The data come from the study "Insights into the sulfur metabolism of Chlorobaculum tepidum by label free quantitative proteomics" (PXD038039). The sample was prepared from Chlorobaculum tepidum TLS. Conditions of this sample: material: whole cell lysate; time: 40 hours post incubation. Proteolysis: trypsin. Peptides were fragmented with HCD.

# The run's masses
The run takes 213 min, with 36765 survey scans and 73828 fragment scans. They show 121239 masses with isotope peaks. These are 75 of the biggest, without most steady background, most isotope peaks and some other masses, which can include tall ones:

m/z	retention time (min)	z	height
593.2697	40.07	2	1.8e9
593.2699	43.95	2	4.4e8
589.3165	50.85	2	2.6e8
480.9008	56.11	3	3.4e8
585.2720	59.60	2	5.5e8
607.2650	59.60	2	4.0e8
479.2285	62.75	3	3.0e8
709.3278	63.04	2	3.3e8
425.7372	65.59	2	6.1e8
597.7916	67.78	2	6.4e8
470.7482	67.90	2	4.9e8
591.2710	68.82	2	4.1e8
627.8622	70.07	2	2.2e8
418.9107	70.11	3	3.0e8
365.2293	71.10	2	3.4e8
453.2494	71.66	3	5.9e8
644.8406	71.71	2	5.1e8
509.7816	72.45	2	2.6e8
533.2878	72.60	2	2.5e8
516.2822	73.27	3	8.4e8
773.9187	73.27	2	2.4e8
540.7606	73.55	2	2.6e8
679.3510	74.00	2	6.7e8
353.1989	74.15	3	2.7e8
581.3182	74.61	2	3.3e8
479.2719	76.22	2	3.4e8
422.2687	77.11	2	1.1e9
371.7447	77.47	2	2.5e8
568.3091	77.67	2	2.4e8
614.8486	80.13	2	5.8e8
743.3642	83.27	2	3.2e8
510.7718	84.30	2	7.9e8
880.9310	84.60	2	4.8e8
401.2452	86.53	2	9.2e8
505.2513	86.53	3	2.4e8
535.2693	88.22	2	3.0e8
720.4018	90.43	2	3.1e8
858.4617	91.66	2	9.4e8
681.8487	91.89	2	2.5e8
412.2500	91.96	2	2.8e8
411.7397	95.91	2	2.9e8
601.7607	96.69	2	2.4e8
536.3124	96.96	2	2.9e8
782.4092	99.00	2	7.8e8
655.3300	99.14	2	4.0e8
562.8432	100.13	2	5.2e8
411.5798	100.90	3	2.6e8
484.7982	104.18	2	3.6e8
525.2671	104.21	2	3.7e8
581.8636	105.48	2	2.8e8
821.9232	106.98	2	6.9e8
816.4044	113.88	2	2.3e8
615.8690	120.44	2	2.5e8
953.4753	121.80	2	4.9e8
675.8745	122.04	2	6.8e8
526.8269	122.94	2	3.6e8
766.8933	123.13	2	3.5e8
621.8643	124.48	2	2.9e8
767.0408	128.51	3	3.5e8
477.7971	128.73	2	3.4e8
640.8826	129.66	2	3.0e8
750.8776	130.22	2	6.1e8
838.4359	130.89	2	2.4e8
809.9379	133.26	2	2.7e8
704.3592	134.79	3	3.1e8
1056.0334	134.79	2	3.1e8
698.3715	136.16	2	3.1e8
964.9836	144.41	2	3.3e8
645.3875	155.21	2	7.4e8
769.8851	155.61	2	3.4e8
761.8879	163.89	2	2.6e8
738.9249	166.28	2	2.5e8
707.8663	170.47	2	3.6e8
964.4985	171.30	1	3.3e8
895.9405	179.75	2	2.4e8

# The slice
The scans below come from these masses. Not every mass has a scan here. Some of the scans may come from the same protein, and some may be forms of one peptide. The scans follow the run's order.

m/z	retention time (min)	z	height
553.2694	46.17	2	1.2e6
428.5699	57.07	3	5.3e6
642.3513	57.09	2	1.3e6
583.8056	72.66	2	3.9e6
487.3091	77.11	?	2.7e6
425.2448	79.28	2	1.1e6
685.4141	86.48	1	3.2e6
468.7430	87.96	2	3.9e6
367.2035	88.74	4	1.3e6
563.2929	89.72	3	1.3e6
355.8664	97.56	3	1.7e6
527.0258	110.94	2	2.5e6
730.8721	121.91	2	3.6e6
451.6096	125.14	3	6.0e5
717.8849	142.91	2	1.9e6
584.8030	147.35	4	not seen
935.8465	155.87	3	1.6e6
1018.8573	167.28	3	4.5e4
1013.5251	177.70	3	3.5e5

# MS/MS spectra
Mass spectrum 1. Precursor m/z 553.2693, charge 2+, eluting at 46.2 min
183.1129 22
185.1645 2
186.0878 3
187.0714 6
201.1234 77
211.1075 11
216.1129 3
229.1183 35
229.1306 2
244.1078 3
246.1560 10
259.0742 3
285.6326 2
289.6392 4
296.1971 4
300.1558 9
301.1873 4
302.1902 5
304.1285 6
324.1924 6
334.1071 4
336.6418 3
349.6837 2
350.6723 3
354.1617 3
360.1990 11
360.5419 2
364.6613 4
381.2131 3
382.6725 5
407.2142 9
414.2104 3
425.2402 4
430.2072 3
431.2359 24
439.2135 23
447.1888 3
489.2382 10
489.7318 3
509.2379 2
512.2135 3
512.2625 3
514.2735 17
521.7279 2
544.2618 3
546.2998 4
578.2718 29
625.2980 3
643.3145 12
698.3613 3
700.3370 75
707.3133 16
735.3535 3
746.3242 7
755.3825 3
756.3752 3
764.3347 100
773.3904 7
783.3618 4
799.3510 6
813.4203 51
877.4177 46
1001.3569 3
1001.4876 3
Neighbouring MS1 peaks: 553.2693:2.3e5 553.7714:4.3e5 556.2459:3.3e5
Peptide matches:
1. EVLGEM(+15.99)ANAR [0.99]
Source protein: Type III restriction enzyme, res subunit (CT1730, Q8KBQ4)
Fragment assignments:
- 764.33: y_7
- 201.12: a_2
- 700.34: y_7-CH4SO
- 813.42: y_8-CH4SO
- 877.42: y_8
- 229.12: b_2
- 578.27: y_5
- 431.24: y_4
- 439.21: y_8^2
- 514.27: y_5-CH4SO
- 707.31: y_6
- 643.31: y_6-CH4SO
- 211.11: b_2-H2O
- 360.20: y_3
- 246.16: y_2
- 300.16: int. LGE
- 407.21: y_8-CH4SO^2
- 324.19: b_3-H2O
- 187.07: int. GE
- 382.67: y_7^2
- 289.64: y_5^2
- 334.11: int. GEM(+15.99)
- 430.21: y_8-H2O^2
- 381.21: b_4-H2O
- 447.19: int. LGEM(+15.99)
- 414.21: y_4-NH3
- 354.16: y_6^2
- 186.09: int. AN
- 350.67: y_7-CH4SO^2
- 544.26: precursor-H2O^2
- 229.13: y_2-NH3

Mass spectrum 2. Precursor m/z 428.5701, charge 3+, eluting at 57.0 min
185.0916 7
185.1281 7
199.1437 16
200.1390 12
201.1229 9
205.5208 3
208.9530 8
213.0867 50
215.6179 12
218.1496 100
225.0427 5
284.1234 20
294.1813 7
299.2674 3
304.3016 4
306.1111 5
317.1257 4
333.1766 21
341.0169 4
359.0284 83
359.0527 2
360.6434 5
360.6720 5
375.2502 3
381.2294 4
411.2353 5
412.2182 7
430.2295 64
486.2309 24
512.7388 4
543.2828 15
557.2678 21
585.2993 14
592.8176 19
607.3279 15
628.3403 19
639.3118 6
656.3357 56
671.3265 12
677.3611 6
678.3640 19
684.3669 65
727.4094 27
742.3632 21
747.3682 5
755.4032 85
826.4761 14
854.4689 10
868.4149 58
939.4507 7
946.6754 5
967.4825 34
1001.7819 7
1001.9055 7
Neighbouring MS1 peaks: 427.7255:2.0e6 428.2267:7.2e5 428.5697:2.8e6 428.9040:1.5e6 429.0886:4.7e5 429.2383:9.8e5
Peptide matches:
1. VVVRDDAVPDAK [0.99]
Source protein: Type III restriction enzyme, res subunit (CT1730, Q8KBQ4)
Fragment assignments:
- 218.15: y_2
- 755.40: b_7
- 684.37: b_6
- 430.23: y_4
- 213.09: int. PD
- 727.41: a_7
- 486.23: int. VRDD
- 333.18: y_3
- 284.12: int. PDA
- 592.82: y_11^2
- 199.14: b_2
- 543.28: y_10^2
- 826.48: a_8
- 200.14: y_2-H2O
- 215.62: y_4^2
- 854.47: b_8
- 201.12: y_2-NH3
- 185.09: int. PD-CO
- 412.22: y_4-H2O

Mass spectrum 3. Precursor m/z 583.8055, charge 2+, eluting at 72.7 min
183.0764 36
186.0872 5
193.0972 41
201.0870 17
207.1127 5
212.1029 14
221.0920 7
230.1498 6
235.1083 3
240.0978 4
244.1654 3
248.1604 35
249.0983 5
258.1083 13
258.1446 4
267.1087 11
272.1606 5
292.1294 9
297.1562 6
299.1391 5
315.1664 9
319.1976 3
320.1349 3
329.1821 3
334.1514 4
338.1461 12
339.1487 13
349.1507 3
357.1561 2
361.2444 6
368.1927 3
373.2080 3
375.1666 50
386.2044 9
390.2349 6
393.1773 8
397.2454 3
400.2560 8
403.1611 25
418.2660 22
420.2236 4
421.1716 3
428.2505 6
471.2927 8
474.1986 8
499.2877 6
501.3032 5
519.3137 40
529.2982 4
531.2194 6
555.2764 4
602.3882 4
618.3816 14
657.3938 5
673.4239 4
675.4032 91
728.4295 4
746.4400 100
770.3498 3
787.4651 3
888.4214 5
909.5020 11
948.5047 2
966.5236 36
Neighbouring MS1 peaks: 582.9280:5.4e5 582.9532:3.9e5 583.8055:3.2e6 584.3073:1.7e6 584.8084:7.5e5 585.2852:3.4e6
Peptide matches:
1. EAGYAGVTGITK [0.99]
Source protein: Type III restriction enzyme, res subunit (CT1730, Q8KBQ4)
Fragment assignments:
- 746.44: y_8
- 675.40: y_7
- 193.10: int. GY-CO
- 519.31: y_5
- 966.52: y_10
- 183.08: b_2-H2O
- 248.16: y_2
- 403.16: b_4-H2O
- 418.27: y_4
- 201.09: b_2
- 618.38: y_6
- 258.11: b_3
- 909.50: y_9
- 315.17: int. GVTG
- 292.13: int. AGY
- 400.26: y_4-H2O
- 474.20: b_5-H2O
- 393.18: a_4
- 221.09: int. GY
- 230.15: y_2-H2O
- 531.22: b_6-H2O
- 361.24: y_3
- 272.16: int. TGI
- 207.11: int. YA-CO
- 501.30: y_5-H2O
- 657.39: y_7-H2O
- 258.14: int. GVT
- 728.43: y_8-H2O
- 240.10: b_3-H2O
- 329.18: int. AGVT
- 373.21: int. TGIT
- 235.11: int. YA
- 421.17: b_4
- 349.15: int. GYAG

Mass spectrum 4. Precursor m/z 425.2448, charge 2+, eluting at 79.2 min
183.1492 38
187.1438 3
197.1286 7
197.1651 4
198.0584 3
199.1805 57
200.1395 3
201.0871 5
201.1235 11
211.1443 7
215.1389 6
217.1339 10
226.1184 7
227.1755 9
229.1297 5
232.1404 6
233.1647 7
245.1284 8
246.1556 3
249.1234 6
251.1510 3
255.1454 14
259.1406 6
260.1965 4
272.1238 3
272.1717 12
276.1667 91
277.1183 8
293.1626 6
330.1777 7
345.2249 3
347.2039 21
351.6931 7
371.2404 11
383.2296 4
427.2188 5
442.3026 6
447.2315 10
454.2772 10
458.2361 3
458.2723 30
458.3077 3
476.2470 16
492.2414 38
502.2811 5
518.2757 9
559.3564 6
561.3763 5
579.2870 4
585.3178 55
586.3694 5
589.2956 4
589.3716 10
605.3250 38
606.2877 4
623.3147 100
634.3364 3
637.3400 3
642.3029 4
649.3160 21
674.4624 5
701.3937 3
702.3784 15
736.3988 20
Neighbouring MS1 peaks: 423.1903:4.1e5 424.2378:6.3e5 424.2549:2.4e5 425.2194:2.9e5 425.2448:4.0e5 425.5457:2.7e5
Peptide matches:
1. IIFETAR [0.99]
Source protein: Type III restriction enzyme, res subunit (CT1730, Q8KBQ4)
Fragment assignments:
- 623.31: y_5
- 199.18: a_2
- 347.20: y_3
- 736.40: y_6
- 476.25: y_4
- 227.18: b_2
- 330.18: y_3-NH3
- 229.13: y_2-NH3
- 606.29: y_5-NH3
- 458.24: y_4-H2O
- 246.16: y_2

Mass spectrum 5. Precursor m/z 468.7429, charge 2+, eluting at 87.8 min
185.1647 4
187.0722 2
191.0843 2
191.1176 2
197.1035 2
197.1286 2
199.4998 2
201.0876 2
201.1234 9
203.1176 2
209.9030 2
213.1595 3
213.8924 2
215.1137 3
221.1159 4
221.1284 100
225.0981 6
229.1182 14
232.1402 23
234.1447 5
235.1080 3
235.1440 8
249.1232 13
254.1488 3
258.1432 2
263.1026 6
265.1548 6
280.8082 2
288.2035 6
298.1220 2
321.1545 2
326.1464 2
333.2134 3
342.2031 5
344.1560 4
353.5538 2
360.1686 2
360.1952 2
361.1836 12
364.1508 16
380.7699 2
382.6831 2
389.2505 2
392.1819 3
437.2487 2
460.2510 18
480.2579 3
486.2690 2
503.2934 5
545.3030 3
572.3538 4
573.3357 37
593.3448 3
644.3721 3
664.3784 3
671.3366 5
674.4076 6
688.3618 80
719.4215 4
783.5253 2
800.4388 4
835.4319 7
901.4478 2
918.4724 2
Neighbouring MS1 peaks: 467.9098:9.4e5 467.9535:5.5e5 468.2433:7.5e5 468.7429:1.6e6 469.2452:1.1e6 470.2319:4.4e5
Peptide matches:
1. TFDLVEGR [0.99]
Source protein: Type III restriction enzyme, res subunit (CT1730, Q8KBQ4)
Fragment assignments:
- 221.13: a_2
- 688.36: y_6
- 573.34: y_5
- 232.14: y_2
- 460.25: y_4
- 364.15: b_3
- 229.12: int. DL
- 249.12: b_2
- 361.18: y_3
- 201.12: int. DL-CO
- 835.43: y_7
- 263.10: int. FD
- 671.34: y_6-NH3
- 342.20: int. LVE
- 185.16: int. LV-CO
- 344.16: y_3-NH3
- 213.16: int. LV
- 215.11: y_2-NH3
- 235.11: int. FD-CO
- 187.07: int. EG

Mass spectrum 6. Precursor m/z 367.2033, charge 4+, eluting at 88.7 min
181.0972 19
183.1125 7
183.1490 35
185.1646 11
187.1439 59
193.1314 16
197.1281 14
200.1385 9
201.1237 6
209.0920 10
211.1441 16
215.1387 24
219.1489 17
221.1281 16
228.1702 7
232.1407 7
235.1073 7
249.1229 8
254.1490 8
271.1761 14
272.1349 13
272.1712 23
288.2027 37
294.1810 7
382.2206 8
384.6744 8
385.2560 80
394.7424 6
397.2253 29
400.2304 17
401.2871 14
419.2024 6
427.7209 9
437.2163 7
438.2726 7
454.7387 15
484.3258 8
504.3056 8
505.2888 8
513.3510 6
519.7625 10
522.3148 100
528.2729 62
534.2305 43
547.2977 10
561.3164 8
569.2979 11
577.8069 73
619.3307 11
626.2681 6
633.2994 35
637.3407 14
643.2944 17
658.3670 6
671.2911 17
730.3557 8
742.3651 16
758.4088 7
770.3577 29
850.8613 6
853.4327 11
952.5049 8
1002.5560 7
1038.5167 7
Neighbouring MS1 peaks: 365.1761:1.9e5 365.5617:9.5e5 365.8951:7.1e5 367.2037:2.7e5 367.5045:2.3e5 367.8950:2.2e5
Peptide matches:
1. LTPVFDRDHPIR [0.99]
Source protein: Type III restriction enzyme, res subunit (CT1730, Q8KBQ4)
Fragment assignments:
- 522.31: y_4
- 385.26: y_3
- 577.81: y_9^2
- 528.27: y_8^2
- 187.14: a_2
- 534.23: int. FDRD
- 288.20: y_2
- 183.15: int. PI-CO
- 397.23: y_6^2
- 215.14: b_2
- 193.13: y_3^2
- 211.14: int. PI
- 454.74: y_7^2
- 271.18: y_2-NH3
- 637.34: y_5
- 197.13: b_2-H2O
- 272.13: int. DR
- 619.33: y_5-H2O
- 569.30: y_9-NH3^2
- 519.76: y_8-NH3^2
- 730.36: int. PVFDRD
- 505.29: y_4-NH3
- 504.31: y_4-H2O
- 294.18: b_3-H2O
- 1038.52: y_8-NH3
- 419.20: int. FDR

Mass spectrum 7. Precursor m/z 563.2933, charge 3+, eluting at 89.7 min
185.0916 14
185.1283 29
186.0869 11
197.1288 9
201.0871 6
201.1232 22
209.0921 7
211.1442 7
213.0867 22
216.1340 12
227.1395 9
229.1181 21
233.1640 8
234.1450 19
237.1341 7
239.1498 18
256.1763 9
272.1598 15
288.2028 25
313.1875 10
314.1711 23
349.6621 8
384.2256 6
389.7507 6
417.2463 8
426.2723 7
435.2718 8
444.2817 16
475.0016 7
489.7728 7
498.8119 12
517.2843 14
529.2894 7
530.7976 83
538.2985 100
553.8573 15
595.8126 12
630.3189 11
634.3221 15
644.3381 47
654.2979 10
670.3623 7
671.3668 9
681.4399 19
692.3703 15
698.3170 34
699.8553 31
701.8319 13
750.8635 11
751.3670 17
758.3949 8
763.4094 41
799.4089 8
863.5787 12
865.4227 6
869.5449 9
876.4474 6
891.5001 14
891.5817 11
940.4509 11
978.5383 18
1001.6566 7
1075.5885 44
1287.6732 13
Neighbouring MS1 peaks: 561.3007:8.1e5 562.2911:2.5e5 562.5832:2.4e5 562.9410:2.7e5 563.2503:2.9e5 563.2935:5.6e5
Peptide matches:
1. TAVEPDPSKAQFEIR [0.99]
Source protein: Type III restriction enzyme, res subunit (CT1730, Q8KBQ4)
Fragment assignments:
- 538.30: y_9^2
- 644.34: y_11^2
- 1075.59: y_9
- 763.41: y_6
- 699.86: y_12-H2O^2
- 288.20: y_2
- 978.54: y_8
- 692.37: y_5
- 272.16: b_3
- 891.50: y_7
- 1287.67: y_11
- 595.81: y_10^2
- 313.19: int. PSK
- 758.39: y_13^2
- 417.25: y_3
- 529.29: y_9-H2O^2
- 489.77: y_8^2
- 384.23: int. PSKA

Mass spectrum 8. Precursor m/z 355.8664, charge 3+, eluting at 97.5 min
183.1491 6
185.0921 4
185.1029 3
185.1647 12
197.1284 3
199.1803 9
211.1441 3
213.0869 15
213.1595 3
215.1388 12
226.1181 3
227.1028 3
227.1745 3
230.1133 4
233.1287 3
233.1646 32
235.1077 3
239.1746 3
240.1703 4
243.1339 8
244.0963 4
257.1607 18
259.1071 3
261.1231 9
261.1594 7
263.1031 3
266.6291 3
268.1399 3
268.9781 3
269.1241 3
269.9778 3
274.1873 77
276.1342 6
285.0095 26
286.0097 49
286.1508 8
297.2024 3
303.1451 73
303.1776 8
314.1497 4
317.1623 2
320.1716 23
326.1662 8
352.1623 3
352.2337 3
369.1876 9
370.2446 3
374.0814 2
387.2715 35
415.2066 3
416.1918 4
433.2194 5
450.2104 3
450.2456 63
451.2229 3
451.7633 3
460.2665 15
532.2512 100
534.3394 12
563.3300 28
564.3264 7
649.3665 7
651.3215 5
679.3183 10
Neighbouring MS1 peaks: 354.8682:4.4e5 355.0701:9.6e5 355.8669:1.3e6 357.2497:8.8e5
Peptide matches:
1. YRPDFLVR [0.99]
Source protein: Type III restriction enzyme, res subunit (CT1730, Q8KBQ4)
Fragment assignments:
- 532.25: b_4
- 274.19: y_2
- 303.15: b_2-NH3
- 387.27: y_3
- 233.16: int. FL-CO
- 320.17: b_2
- 257.16: y_2-NH3
- 213.09: int. PD
- 185.16: int. LV-CO
- 534.34: y_4
- 679.32: b_5
- 369.19: int. RPD
- 649.37: y_5
- 261.16: int. FL
- 651.32: a_5
- 185.09: int. PD-CO
- 451.76: y_7^2
- 235.11: int. DF-CO
- 213.16: int. LV
- 263.10: int. DF
- 370.24: y_3-NH3
- 266.63: b_4^2

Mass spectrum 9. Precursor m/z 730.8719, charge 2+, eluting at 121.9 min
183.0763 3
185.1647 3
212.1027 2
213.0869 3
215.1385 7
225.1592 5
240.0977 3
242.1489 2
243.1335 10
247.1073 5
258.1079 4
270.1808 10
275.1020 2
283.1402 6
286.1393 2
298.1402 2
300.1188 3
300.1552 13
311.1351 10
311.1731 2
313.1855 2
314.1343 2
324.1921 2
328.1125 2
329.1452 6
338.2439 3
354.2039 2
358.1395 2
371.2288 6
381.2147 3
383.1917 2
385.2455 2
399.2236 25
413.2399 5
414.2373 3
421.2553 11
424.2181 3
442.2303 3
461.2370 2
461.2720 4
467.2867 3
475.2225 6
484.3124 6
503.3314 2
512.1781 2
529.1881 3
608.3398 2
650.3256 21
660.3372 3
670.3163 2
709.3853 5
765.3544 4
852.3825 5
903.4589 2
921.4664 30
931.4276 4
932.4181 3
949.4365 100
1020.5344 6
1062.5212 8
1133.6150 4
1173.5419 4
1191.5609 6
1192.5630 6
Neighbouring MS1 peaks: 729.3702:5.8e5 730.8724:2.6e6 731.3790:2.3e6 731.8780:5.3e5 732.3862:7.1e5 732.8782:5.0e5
Peptide matches:
1. VGIEIPSDGGDFVR [0.99]
Source protein: Type III restriction enzyme, res subunit (CT1730, Q8KBQ4)
Fragment assignments:
- 949.44: y_9
- 399.22: b_4
- 650.33: y_6
- 300.16: int. GIE
- 421.26: y_3
- 243.13: int. IE
- 270.18: b_3
- 1062.52: y_10
- 215.14: int. IE-CO
- 475.22: y_9^2
- 371.23: a_4
- 1192.56: y_11+i
- 1191.56: y_11
- 413.24: int. GIEI
- 852.38: y_8
- 931.43: y_9-H2O
- 765.35: y_7
- 1173.54: y_11-H2O
- 932.42: y_9-NH3
- 381.21: b_4-H2O
- 529.19: int. PSDGGD
- 300.12: int. PSD
Probably co-isolated: EAGALVPDTFGGLSK, charge 2, m/z 731.38; its peaks: b_3 258.11, b_4 329.15, b_5 442.23, y_5 461.27, y_6 608.34, y_7 709.39, y_9 921.47, y_10 1020.53, y_11 1133.62

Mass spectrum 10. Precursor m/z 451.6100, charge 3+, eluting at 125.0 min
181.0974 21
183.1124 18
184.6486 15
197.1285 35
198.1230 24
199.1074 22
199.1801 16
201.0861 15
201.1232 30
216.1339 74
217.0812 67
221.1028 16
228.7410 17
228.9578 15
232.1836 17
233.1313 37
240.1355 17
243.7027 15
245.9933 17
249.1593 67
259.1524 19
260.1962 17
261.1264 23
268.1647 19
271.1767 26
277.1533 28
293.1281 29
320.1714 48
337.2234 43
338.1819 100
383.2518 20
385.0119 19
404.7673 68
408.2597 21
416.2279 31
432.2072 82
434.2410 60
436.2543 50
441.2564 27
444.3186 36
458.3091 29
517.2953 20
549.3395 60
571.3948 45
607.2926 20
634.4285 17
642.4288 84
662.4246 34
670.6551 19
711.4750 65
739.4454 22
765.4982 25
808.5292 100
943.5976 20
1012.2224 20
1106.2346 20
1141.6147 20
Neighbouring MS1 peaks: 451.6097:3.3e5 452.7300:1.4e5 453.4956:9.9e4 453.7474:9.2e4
Peptide matches: unknown

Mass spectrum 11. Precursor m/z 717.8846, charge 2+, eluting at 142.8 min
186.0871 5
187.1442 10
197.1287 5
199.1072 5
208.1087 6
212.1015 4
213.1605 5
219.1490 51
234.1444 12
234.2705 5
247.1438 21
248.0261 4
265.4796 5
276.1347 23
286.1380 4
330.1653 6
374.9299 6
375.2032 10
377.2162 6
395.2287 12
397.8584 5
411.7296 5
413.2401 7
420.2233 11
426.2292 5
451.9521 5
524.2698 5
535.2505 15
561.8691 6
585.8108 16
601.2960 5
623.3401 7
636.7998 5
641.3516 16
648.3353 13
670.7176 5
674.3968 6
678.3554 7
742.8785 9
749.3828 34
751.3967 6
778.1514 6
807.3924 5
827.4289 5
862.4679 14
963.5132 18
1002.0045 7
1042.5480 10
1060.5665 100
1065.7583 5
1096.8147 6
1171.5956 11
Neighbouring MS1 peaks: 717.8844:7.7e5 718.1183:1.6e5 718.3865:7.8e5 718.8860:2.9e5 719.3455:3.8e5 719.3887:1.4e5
Peptide matches:
1. VFQPTLTLDWSK [0.99]
Source protein: Type III restriction enzyme, res subunit (CT1730, Q8KBQ4)
Fragment assignments:
- 1060.57: y_9
- 219.15: a_2
- 749.38: y_6
- 276.13: int. FQ
- 247.14: b_2
- 963.51: y_8
- 585.81: y_10-H2O^2
- 641.35: int. PTLTLD
- 535.25: y_4
- 862.47: y_7
- 648.34: y_5
- 234.14: y_2
- 1171.60: y_10-NH3
- 420.22: y_3
- 375.20: b_3
- 1042.55: y_9-H2O
- 413.24: int. PTLT
- 330.17: int. TLD
- 199.11: int. PT

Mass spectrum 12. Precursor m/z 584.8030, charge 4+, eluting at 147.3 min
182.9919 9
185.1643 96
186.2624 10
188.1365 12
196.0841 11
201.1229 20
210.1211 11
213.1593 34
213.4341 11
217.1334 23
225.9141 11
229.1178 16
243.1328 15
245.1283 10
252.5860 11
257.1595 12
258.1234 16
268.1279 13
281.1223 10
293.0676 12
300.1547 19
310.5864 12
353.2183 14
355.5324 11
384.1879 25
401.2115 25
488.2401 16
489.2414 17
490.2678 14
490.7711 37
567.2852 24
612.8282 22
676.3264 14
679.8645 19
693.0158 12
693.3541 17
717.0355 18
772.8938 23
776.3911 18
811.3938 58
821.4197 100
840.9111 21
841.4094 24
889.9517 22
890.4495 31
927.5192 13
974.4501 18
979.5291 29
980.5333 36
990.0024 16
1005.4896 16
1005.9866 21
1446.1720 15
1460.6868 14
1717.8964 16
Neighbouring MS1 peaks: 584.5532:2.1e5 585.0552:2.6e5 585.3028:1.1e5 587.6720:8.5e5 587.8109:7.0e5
Peptide matches:
1. WAVAQHPGEIRDILMQGEGAR via the M+2 peak [0.85]
2. another sequence or form [0.15]
Source protein: Type III restriction enzyme, res subunit (CT1730, Q8KBQ4)
Fragment assignments:
- 821.42: y_15^2
- 890.45: y_16^2+i
- 772.89: y_14^2
- 889.95: y_16^2
- 300.15: int. GEI
- 679.86: y_12^2
- 693.35: b_6
- 489.24: y_5
- 258.12: b_2
- 1717.90: b_15
- 676.33: b_6-NH3
- 693.02: y_19^3
- 245.13: y_5^2

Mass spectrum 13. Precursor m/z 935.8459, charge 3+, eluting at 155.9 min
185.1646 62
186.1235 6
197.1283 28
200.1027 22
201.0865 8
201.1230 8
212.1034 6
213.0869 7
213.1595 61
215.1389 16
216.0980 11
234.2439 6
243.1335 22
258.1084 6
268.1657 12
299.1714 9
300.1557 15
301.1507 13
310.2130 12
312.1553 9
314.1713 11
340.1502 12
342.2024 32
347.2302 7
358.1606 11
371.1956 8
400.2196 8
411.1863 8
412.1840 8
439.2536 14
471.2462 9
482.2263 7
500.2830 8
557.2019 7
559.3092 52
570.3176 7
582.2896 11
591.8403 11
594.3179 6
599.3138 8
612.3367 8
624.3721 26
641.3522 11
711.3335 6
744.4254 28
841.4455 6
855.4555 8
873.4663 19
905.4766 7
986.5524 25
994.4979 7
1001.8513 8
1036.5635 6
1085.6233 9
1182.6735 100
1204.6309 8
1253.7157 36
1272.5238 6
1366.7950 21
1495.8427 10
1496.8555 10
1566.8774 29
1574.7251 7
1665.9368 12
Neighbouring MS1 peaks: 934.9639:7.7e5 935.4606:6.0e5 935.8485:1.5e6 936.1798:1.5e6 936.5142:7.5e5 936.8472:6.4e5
Peptide matches:
1. VLELDAAQTAQVAELAPVLEGKPDVTK [0.99]
Source protein: Type III restriction enzyme, res subunit (CT1730, Q8KBQ4)
Fragment assignments:
- 1182.67: y_11
- 185.16: a_2
- 213.16: b_2
- 559.31: y_5
- 1253.72: y_12
- 342.20: b_3
- 1566.88: y_15
- 744.43: y_7
- 197.13: int. PV
- 624.37: int. PVLEGK
- 986.55: y_9
- 200.10: int. AQ
- 243.13: int. LE
- 1366.80: y_13
- 873.47: y_8
- 215.14: int. LE-CO
- 300.16: int. LDA
- 439.25: int. PVLE
- 301.15: int. AQT
- 340.15: int. ELD-H2O
- 1665.94: y_16
- 310.21: int. PVL
- 268.17: int. APV
- 641.35: b_6
- 358.16: int. ELD
- 591.84: y_11^2
- 314.17: int. AEL
- 1496.86: y_14+i
- 1495.84: y_14
- 312.16: int. PDV
- 299.17: int. AQV
- 1085.62: y_10
- 471.25: int. LELD
- 371.20: int. LDAA
- 201.09: int. AE
- 400.22: int. TAQV
- 201.12: int. VT
- 855.46: y_8-H2O
- 347.23: y_3
- 570.32: b_5
- 213.09: int. PD
- 258.11: int. DAA
- 186.12: int. GK

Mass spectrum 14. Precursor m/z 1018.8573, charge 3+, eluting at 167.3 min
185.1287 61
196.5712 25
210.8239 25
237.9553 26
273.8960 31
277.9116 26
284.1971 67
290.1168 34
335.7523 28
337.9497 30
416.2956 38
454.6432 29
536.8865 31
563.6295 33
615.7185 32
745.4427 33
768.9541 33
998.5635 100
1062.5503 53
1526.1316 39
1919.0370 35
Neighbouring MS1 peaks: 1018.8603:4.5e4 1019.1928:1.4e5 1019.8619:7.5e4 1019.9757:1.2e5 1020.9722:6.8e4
Peptide matches:
1. LAVLEPAGAGNYYEAFNIVPSSM(+15.99)LDKLR [0.60]
2. another sequence or form [0.40]
Source protein: Type III restriction enzyme, res subunit (CT1730, Q8KBQ4), if the peptide is right
Fragment assignments:
- 998.56: y_9-CH4SO
- 284.20: b_3
- 185.13: b_2
- 1062.55: y_9
- 416.30: y_3

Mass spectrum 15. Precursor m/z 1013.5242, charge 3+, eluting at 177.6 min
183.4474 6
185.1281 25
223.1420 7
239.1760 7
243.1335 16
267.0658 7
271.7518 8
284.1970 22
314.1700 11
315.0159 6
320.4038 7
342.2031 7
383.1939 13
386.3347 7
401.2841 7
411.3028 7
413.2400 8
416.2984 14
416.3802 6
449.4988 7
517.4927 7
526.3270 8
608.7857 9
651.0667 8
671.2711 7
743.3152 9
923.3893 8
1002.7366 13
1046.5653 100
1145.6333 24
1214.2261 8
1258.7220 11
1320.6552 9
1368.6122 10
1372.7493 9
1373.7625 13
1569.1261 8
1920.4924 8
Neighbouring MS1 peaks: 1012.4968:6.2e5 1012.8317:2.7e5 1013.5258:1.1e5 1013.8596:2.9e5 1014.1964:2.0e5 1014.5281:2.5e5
Peptide matches:
1. LAVLEPAGAGNYYEAFNIVPSSMLDKLR [0.90]
Source protein: Type III restriction enzyme, res subunit (CT1730, Q8KBQ4)
Fragment assignments:
- 1046.57: y_9
- 185.13: b_2
- 1145.63: y_10
- 284.20: b_3
- 243.13: int. LE
- 416.30: y_3
- 1373.76: y_12+i
- 1258.72: y_11
- 1372.75: y_12
- 526.33: b_5
- 413.24: int. AVLE
- 342.20: int. VLE

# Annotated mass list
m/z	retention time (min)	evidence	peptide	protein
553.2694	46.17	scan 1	EVLGEM(+15.99)ANAR	Type III restriction enzyme, res subunit (Q8KBQ4)
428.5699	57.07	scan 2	VVVRDDAVPDAK	Type III restriction enzyme, res subunit (Q8KBQ4)
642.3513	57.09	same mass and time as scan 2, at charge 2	VVVRDDAVPDAK	Type III restriction enzyme, res subunit (Q8KBQ4)
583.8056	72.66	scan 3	EAGYAGVTGITK	Type III restriction enzyme, res subunit (Q8KBQ4)
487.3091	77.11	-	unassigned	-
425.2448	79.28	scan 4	IIFETAR	Type III restriction enzyme, res subunit (Q8KBQ4)
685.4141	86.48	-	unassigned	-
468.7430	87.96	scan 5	TFDLVEGR	Type III restriction enzyme, res subunit (Q8KBQ4)
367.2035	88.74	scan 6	LTPVFDRDHPIR	Type III restriction enzyme, res subunit (Q8KBQ4)
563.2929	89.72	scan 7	TAVEPDPSKAQFEIR	Type III restriction enzyme, res subunit (Q8KBQ4)
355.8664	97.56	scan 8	YRPDFLVR	Type III restriction enzyme, res subunit (Q8KBQ4)
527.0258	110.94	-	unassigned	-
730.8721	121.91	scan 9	VGIEIPSDGGDFVR	Type III restriction enzyme, res subunit (Q8KBQ4)
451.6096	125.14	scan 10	unassigned	-
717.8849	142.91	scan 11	VFQPTLTLDWSK	Type III restriction enzyme, res subunit (Q8KBQ4)
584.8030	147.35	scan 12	WAVAQHPGEIRDILMQGEGAR via the M+2 peak	Type III restriction enzyme, res subunit (Q8KBQ4)
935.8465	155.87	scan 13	VLELDAAQTAQVAELAPVLEGKPDVTK	Type III restriction enzyme, res subunit (Q8KBQ4)
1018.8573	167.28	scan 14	LAVLEPAGAGNYYEAFNIVPSSM(+15.99)LDKLR (uncertain)	Type III restriction enzyme, res subunit (Q8KBQ4), if the peptide is right
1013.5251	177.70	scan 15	LAVLEPAGAGNYYEAFNIVPSSMLDKLR	Type III restriction enzyme, res subunit (Q8KBQ4)

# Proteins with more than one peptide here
- Scans 1, 2, 3, 4, 5, 6, 7, 8, 9, 11, 12, 13 and 15: 13 peptides of Type III restriction enzyme, res subunit (CT1730, Q8KBQ4). These scans cover residues 30-37, 76-87, 127-140, 192-219, 259-268, 367-378, 628-642, 652-663, 666-692, 710-716, 791-802, 871-878 and 922-942 of its 945 residues. Scan 14 may belong here too.